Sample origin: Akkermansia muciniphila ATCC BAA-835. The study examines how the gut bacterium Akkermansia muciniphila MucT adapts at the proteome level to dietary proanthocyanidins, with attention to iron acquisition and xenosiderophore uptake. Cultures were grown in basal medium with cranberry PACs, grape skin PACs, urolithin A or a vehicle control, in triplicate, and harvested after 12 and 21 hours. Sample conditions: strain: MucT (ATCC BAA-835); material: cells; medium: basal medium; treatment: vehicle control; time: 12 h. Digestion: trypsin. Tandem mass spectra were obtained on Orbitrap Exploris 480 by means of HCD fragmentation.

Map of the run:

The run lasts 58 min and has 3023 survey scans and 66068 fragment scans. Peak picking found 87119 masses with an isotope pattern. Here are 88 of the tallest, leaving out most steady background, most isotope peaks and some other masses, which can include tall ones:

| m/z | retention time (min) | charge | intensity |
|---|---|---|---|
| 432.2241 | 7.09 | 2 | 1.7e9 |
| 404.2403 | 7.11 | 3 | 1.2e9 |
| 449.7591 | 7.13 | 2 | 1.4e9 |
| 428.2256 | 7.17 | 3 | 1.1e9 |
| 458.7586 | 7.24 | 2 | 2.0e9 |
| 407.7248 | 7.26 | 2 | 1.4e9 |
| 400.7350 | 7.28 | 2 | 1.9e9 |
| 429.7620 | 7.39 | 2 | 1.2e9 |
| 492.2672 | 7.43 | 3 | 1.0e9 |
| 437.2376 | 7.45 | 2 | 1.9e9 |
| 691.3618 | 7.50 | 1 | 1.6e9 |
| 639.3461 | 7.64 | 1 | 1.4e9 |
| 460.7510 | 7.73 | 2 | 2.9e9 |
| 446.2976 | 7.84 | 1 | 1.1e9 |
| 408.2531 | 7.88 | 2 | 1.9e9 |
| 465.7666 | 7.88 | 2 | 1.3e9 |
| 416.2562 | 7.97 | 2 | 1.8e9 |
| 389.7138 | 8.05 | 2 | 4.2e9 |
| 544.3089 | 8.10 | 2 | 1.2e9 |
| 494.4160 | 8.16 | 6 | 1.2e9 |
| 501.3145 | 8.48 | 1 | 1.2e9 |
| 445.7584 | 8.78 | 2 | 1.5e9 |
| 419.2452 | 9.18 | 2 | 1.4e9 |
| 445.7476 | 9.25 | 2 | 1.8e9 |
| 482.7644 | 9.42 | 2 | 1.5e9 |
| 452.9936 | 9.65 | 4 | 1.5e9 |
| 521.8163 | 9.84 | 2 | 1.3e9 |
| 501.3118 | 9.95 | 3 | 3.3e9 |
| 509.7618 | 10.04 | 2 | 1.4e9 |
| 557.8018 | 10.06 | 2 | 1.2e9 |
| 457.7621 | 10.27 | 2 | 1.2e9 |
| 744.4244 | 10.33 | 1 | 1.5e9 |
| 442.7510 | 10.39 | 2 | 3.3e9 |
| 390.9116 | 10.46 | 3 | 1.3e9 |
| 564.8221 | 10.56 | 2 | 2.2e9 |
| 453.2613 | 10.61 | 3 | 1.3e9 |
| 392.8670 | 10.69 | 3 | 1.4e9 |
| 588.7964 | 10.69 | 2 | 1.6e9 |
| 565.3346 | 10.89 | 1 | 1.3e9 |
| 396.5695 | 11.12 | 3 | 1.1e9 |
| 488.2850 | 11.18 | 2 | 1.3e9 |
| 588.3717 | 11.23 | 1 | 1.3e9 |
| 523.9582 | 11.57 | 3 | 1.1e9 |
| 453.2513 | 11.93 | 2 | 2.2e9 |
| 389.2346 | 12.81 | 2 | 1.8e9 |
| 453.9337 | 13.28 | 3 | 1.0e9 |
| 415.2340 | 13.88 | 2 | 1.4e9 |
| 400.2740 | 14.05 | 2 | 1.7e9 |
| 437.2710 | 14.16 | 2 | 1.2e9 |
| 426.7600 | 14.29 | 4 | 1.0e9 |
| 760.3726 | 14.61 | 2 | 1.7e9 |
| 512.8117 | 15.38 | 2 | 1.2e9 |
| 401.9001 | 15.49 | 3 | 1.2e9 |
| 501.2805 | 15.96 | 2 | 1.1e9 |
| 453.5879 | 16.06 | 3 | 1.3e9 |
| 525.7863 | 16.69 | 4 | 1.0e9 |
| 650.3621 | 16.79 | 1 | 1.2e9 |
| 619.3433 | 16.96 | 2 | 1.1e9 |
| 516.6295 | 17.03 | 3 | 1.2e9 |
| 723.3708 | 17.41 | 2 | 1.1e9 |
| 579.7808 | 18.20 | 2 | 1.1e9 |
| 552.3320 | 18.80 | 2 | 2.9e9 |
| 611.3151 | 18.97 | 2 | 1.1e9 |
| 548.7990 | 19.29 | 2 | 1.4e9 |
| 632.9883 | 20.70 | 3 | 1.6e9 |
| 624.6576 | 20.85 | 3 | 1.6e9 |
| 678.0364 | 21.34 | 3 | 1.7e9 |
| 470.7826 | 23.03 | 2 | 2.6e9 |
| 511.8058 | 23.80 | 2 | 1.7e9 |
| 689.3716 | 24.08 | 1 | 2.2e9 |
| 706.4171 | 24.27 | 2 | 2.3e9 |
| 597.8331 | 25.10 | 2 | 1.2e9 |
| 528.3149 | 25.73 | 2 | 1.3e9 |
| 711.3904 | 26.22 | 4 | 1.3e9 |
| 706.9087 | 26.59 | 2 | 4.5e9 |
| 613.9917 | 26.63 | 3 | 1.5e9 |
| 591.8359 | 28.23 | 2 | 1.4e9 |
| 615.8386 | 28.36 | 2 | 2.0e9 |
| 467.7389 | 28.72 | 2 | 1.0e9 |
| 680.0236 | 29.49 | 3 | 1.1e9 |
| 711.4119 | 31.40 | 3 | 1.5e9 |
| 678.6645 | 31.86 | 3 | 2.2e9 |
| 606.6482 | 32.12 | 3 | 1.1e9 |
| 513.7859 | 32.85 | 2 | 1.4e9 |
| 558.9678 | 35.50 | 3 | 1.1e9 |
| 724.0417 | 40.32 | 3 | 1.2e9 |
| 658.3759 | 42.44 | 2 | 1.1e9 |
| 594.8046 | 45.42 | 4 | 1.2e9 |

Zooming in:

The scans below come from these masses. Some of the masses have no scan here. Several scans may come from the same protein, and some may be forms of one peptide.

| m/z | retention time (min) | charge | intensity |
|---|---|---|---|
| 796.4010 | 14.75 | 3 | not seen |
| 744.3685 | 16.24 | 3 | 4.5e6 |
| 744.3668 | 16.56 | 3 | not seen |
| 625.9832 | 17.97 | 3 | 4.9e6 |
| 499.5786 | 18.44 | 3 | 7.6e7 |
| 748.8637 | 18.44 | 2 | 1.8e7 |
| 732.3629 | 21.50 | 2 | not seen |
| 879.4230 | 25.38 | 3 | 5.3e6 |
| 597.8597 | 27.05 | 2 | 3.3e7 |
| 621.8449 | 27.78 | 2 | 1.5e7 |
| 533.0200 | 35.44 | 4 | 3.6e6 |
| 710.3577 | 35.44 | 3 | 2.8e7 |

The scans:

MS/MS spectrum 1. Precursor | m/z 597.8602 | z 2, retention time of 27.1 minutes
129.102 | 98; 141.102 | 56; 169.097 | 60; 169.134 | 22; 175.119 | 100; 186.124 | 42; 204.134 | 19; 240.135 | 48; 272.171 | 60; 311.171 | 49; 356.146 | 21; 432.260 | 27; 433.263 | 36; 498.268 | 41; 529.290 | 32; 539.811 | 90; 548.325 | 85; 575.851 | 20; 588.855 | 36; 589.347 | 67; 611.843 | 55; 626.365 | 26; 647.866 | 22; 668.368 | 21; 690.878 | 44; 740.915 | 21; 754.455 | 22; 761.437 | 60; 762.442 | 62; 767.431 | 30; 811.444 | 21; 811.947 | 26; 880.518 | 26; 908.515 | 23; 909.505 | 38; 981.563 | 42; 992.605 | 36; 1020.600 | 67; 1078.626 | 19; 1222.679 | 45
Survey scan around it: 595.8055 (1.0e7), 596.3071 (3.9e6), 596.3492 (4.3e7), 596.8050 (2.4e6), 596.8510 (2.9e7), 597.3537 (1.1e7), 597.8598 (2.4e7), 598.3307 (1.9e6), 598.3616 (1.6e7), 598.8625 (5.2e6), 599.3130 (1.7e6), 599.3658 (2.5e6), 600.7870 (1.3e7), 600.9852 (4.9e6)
Matched peaks:
175.119	y1 +R
529.290	y4 +WPA
548.325	y9^2+
1020.600	b9
668.368	y5-NH3
767.431	y6-NH3
880.518	y7-NH3
981.563	y8-NH3
1078.626	y9-NH3
539.811	y9-NH3^2+
169.134	a2
992.605	a9
588.855	prec-H2O^2+
589.347	prec-NH3^2+
Ranked matches:
1) VPTLVRWPAR, probability 0.90
From: Sulfatase (Amuc_0451, B2UNH7)

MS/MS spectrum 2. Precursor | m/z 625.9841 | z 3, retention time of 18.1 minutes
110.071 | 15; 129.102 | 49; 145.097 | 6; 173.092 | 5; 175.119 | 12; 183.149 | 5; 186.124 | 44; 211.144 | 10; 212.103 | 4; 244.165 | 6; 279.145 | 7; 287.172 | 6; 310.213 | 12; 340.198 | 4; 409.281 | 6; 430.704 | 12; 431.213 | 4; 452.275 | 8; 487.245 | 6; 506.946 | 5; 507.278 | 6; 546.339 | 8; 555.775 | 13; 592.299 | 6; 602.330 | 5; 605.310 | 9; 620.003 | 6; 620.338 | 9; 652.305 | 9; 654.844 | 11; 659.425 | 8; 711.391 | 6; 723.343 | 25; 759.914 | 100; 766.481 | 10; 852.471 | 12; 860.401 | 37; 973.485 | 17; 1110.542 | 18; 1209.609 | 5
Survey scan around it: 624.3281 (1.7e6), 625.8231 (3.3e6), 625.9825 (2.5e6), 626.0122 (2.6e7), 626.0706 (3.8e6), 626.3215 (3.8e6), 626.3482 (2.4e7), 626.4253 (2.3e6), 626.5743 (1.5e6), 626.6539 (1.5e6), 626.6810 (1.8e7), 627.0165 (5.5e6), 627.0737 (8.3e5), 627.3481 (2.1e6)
Matched peaks:
175.119	y1 +R
592.299	y15^3+
723.343	b12^2+
110.071	immonium H
Ranked matches:
1) TPEYKDFLGEHKGAQR, probability 0.60
From: Sulfatase (Amuc_0451, B2UNH7), if the peptide is right
Probably co-isolated: ATGKPLVVHLHASQFDR, charge 3, m/z 626.01; its peaks: b2 173.092, y5 652.305, b8 766.481, y7 860.401, y8 973.485, y9 1110.542, y10 1209.609

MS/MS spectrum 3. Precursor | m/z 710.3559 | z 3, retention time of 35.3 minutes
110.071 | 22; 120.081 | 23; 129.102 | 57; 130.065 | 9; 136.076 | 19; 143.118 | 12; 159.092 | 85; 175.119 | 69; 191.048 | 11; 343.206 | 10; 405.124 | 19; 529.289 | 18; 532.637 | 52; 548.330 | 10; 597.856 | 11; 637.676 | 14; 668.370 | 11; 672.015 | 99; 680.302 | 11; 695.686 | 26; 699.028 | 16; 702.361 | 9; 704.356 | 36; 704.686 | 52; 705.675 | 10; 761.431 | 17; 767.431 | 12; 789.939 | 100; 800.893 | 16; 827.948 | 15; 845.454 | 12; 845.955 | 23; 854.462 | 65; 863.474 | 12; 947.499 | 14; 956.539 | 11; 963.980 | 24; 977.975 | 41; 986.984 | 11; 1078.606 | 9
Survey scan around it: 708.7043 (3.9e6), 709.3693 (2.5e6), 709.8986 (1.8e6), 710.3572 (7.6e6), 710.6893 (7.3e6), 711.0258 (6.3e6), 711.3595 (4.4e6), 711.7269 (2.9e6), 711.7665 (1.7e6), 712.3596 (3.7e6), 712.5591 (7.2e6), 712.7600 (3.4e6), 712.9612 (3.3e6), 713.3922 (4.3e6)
Relative to scan 1, this peptide measures about 934.34 Da heavier. Shared peaks include that scan's y1, y4 and y9^2+.
Matched peaks:
175.119	y1 +R
343.206	y3 +PA
529.289	y4 +W
548.330	y9^2+
597.856	y10^2+ +V
637.676	y16^3+
672.015	y17^3+ +C
405.124	b3 +DCW
800.893	b14^2+
977.975	b17^2+ +WPA
668.370	y5-NH3
767.431	y6-NH3
1078.606	y9-NH3
761.431	y13-NH3^2+
789.939	y14-NH3^2+
854.462	y15-NH3^2+
947.499	y16-NH3^2+
191.048	a2
704.356	prec-H2O^3+
704.686	prec-NH3^3+
159.092	immonium W
Ranked matches:
1) DCWEGGMRVPTLVRWPAR, probability 0.90
From: Sulfatase (Amuc_0451, B2UNH7)

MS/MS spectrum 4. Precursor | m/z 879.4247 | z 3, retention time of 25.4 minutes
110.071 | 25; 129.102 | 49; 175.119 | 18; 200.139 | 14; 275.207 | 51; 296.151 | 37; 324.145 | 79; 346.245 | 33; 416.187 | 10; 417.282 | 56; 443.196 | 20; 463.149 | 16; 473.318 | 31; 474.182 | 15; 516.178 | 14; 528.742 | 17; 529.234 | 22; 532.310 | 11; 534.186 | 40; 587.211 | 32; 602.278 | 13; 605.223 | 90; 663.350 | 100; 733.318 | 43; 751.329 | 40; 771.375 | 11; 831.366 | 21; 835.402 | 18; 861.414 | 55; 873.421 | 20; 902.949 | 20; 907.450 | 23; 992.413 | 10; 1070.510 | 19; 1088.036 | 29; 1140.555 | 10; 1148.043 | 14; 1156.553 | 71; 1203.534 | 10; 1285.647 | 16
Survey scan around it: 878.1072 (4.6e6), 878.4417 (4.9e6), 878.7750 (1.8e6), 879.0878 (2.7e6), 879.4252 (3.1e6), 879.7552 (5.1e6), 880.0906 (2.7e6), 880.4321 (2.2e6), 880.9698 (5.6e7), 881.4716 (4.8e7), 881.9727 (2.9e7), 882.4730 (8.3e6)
Matched peaks:
175.119	y1 +R
473.318	y4 +GIK
907.450	y8
1070.510	y9 +Y
1285.647	y11 +KS
902.949	y15^2+
1088.036	y19^2+
1156.553	y20^2+ +H
771.375	y20^3+
324.145	b2 +HW
831.366	b7
416.187	b7^2+
528.742	b9^2+ +PQ
1203.534	b10 +F
602.278	b10^2+
200.139	y3-NH3^2+
1148.043	y20-NH3^2+
443.196	b3-H2O
296.151	a2
873.421	prec-NH3^3+
110.071	immonium H
Ranked matches:
1) HWHGAQNPQFFKSYGMMDGIKR at M+1, probability 0.90
From: Sulfatase (Amuc_0451, B2UNH7)

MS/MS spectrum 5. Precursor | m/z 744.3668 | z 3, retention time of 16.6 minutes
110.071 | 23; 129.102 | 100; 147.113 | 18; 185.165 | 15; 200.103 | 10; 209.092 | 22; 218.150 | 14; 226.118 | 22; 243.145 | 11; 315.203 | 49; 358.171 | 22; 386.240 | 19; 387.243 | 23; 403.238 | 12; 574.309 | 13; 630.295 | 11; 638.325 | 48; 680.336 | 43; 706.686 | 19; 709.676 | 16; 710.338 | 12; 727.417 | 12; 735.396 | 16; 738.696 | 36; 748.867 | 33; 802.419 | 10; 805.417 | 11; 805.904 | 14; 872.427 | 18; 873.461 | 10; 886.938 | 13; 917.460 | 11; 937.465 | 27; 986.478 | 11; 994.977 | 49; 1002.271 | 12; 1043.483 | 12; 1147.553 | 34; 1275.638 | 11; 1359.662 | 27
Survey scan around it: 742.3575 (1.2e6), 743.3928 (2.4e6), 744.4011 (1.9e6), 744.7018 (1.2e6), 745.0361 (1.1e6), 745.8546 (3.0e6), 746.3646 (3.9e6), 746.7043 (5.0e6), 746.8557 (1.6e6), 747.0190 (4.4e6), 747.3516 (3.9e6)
Matched peaks:
147.113	y1 +K
218.150	y2 +A
1359.662	y12
680.336	y12^2+
748.867	y13^2+ +H
886.938	y15^2+ +YI
937.465	y16^2+ +T
994.977	y17^2+ +D
243.145	b2 +NK
358.171	b3 +D
872.427	b7
129.102	y1-H2O
226.118	b2-NH3
738.696	prec-NH3^3+
110.071	immonium H
Ranked matches:
1) NKDTYIHPDNSRFPNDVAK, probability 0.90
From: Sulfatase (Amuc_0451, B2UNH7)

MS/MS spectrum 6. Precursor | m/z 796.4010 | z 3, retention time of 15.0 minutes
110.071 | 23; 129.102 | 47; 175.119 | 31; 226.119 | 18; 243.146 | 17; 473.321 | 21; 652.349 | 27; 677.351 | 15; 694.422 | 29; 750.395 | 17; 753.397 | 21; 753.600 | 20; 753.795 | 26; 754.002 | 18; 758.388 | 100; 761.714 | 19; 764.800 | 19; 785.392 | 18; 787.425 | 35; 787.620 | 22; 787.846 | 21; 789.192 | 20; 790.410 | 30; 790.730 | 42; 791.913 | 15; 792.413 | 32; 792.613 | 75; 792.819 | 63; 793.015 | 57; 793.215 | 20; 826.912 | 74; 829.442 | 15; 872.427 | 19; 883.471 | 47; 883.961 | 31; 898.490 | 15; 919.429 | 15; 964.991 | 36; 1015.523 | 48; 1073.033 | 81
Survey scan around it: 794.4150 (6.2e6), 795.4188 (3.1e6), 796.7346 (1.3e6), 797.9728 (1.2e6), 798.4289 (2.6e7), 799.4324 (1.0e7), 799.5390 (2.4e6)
Relative to scan 5, this peptide measures about 156.10 Da heavier. Recurring here: that scan's b2 and b7. Shifted by that mass, divided by the ion's charge: that scan's y12^2+ to 758.388 (y13^2+ here), y13^2+ to 826.912 (y14^2+ here), y15^2+ to 964.991 (y16^2+ here), y16^2+ to 1015.523 (y17^2+ here), y17^2+ to 1073.033 (y18^2+ here).
Matched peaks:
175.119	y1 +R
473.321	y4 +VAK
652.349	y11^2+
758.388	y13^2+ +PD
826.912	y14^2+ +H
964.991	y16^2+ +YI
1015.523	y17^2+ +T
677.351	y17^3+
1073.033	y18^2+ +D
243.146	b2 +NK
872.427	b7
226.119	b2-NH3
790.730	prec-NH3^3+
110.071	immonium H
Ranked matches:
1) NKDTYIHPDNSRFPNDVAKR, probability 0.90
From: Sulfatase (Amuc_0451, B2UNH7)

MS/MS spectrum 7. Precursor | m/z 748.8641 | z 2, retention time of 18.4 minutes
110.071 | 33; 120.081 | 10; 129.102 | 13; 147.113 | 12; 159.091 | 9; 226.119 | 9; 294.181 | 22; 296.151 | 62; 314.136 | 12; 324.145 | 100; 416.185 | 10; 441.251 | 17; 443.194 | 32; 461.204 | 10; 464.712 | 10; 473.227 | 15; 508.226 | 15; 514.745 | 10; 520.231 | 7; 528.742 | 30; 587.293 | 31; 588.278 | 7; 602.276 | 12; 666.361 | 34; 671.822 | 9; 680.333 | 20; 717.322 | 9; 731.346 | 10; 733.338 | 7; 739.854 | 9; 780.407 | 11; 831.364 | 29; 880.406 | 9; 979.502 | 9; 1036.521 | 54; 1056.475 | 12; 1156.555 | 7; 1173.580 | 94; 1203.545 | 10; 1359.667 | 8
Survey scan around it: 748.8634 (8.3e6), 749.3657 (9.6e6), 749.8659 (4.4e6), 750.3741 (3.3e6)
Matched peaks:
147.113	y1 +K
294.181	y2 +F
441.251	y3 +F
666.361	y5 +PQ
780.407	y6 +N
979.502	y8 +AQ
1036.521	y9 +G
1173.580	y10 +H
587.293	y10^2+
1359.667	y11 +W
680.333	y11^2+
324.145	b2 +HW
461.204	b3 +H
717.322	b6 +GAQ
831.364	b7 +N
416.185	b7^2+
464.712	b8^2+ +P
1056.475	b9 +Q
528.742	b9^2+
1203.545	b10 +F
602.276	b10^2+
129.102	y1-H2O
1156.555	y10-NH3
671.822	y11-NH3^2+
443.194	b3-H2O
520.231	b9-NH3^2+
296.151	a2
739.854	prec-H2O^2+
226.119	int. PQ
110.071	immonium H
120.081	immonium F
159.091	immonium W
Ranked matches:
1) HWHGAQNPQFFK, probability 0.99
From: Sulfatase (Amuc_0451, B2UNH7)

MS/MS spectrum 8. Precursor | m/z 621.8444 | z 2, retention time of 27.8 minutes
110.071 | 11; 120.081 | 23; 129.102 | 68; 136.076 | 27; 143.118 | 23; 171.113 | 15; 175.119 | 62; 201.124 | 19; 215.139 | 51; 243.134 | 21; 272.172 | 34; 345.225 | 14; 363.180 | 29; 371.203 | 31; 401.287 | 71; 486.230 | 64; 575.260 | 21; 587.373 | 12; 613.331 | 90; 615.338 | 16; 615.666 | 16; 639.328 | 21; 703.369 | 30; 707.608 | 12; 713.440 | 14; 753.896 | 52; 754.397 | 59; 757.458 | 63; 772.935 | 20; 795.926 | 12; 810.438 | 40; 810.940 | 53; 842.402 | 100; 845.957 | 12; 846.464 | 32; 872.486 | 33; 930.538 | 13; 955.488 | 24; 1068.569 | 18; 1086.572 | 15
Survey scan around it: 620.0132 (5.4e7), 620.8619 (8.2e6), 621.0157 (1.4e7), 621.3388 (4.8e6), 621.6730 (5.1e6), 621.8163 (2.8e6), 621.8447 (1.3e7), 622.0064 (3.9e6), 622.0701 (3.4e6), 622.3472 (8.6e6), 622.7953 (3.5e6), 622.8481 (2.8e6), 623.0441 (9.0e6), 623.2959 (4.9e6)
Matched peaks:
175.119	y1 +R
401.287	y3 +LI
757.458	y7
872.486	y8 +D
1086.572	y10 +VD
371.203	b3 +RVD
486.230	b4 +D
842.402	b8
955.488	b9 +L
1068.569	b10 +I
613.331	prec-NH3^2+
143.118	int. AV-CO
171.113	int. AV
Ranked matches:
1) RVDDAVADLIR, probability 0.99
From: Sulfatase (Amuc_0451, B2UNH7)

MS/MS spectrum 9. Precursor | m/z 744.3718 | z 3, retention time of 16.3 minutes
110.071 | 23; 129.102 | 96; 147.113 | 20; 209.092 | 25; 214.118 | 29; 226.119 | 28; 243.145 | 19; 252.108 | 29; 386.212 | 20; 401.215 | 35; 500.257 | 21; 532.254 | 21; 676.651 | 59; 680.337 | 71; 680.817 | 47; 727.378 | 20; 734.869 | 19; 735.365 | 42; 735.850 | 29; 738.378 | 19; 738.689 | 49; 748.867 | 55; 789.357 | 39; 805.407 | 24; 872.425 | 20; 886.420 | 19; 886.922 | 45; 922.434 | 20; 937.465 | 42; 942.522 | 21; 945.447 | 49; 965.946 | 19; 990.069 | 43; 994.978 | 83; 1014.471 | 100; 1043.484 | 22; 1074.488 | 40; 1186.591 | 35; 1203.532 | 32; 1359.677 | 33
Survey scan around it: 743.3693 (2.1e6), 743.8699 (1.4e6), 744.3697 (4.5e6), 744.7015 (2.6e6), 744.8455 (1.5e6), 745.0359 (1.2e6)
The same precursor as scan 5 and at about the same time. Recurring here: that scan's b2, b7, y1, y12, y12^2+, y13^2+, y16^2+ and y17^2+.
Matched peaks:
147.113	y1 +K
1359.677	y12
680.337	y12^2+
748.867	y13^2+ +H
805.407	y14^2+ +I
937.465	y16^2+ +TY
994.978	y17^2+ +D
243.145	b2 +NK
735.365	b6
872.425	b7 +H
129.102	y1-H2O
226.119	b2-NH3
738.689	prec-NH3^3+
110.071	immonium H
Ranked matches:
1) NKDTYIHPDNSRFPNDVAK, probability 0.90
From: Sulfatase (Amuc_0451, B2UNH7)
Probably co-isolated: AAAAEEGVQEMPER, charge 2, m/z 744.34; its peaks: b3 214.118, y3 401.215, y4 532.254, y6 789.357, y8 945.447, y9 1074.488, y10 1203.532

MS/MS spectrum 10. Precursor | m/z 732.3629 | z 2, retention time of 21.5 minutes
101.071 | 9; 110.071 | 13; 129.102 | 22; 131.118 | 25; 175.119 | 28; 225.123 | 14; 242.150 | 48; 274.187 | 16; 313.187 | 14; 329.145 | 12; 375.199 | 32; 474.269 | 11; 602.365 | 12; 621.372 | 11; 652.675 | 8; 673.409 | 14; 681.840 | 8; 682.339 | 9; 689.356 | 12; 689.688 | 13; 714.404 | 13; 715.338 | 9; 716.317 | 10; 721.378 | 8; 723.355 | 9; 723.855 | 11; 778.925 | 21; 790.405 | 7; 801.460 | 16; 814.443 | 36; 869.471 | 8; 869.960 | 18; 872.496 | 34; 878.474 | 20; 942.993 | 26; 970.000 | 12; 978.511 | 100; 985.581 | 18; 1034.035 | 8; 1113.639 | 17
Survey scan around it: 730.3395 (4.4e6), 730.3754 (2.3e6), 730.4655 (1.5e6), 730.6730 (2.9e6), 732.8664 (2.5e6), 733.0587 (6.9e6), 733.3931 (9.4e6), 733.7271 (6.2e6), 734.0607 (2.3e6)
Matched peaks:
681.840	y11^2+
129.102	y1-H2O
716.317	b6-H2O
723.355	prec-H2O^2+
723.855	prec-NH3^2+
110.071	immonium H
682.339	y11^2+ iso1
Ranked matches:
1) TPEYKDFLGEHK, probability 0.60
From: Sulfatase (Amuc_0451, B2UNH7), if the peptide is right

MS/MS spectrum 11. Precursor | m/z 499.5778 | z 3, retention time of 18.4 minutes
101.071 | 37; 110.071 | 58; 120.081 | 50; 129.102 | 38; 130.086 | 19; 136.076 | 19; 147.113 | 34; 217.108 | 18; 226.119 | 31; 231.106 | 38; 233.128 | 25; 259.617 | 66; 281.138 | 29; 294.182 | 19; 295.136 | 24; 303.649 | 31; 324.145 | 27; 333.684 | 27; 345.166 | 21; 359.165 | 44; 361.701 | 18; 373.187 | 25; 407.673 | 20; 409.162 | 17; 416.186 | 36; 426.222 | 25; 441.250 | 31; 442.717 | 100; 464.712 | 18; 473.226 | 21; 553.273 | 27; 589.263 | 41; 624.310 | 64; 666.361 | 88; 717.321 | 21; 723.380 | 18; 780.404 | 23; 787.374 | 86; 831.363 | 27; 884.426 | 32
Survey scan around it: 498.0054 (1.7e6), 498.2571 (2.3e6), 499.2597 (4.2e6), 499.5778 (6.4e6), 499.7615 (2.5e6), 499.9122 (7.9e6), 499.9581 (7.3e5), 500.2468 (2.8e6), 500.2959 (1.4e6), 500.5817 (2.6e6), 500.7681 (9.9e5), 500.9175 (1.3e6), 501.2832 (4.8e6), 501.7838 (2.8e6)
The same neutral mass as scan 7, in a different charge state and at about the same time. The peaks in common include that scan's b7, b7^2+, b8^2+, y1, y2, y3, y5 and y6.
Matched peaks:
147.113	y1 +K
294.182	y2 +F
441.250	y3 +F
666.361	y5 +PQ
333.684	y5^2+
780.404	y6 +N
324.145	b2 +HW
231.106	b3^2+ +H
259.617	b4^2+ +G
589.263	b5 +A
295.136	b5^2+
717.321	b6 +Q
359.165	b6^2+
831.363	b7 +N
416.186	b7^2+
464.712	b8^2+ +P
129.102	y1-H2O
130.086	y1-NH3
407.673	b7-NH3^2+
226.119	int. PQ
373.187	int. PQF
101.071	immonium Q
110.071	immonium H
120.081	immonium F
Ranked matches:
1) HWHGAQNPQFFK, probability 0.99
From: Sulfatase (Amuc_0451, B2UNH7)
Probably co-isolated: LPYAYNTR, charge 2, m/z 499.26; its peaks: y4 553.273, y5 624.310, y6 787.374, y7 884.426

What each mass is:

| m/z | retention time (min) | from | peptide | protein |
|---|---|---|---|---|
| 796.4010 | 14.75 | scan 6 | NKDTYIHPDNSRFPNDVAKR | Sulfatase (B2UNH7) |
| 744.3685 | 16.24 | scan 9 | NKDTYIHPDNSRFPNDVAK | Sulfatase (B2UNH7) |
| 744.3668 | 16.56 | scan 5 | NKDTYIHPDNSRFPNDVAK | Sulfatase (B2UNH7) |
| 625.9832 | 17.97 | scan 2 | TPEYKDFLGEHKGAQR (uncertain) | Sulfatase (B2UNH7), if the peptide is right |
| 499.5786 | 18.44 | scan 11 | HWHGAQNPQFFK | Sulfatase (B2UNH7) |
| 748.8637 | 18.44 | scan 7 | HWHGAQNPQFFK | Sulfatase (B2UNH7) |
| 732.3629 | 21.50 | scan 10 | TPEYKDFLGEHK (uncertain) | Sulfatase (B2UNH7), if the peptide is right |
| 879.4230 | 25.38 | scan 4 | HWHGAQNPQFFKSYGMMDGIKR at M+1 | Sulfatase (B2UNH7) |
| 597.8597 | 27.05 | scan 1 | VPTLVRWPAR | Sulfatase (B2UNH7) |
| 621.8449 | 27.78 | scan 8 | RVDDAVADLIR | Sulfatase (B2UNH7) |
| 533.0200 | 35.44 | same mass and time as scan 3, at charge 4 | DCWEGGMRVPTLVRWPAR | Sulfatase (B2UNH7) |
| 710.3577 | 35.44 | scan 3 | DCWEGGMRVPTLVRWPAR | Sulfatase (B2UNH7) |

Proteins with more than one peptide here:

- Scans 1, 3, 4, 5, 6, 7, 8, 9 and 11: 7 peptides of Sulfatase (Amuc_0451, B2UNH7). These scans cover residues 295-314, 321-331 and 362-401 of its 719 residues. Scans 2 and 10 may belong here too.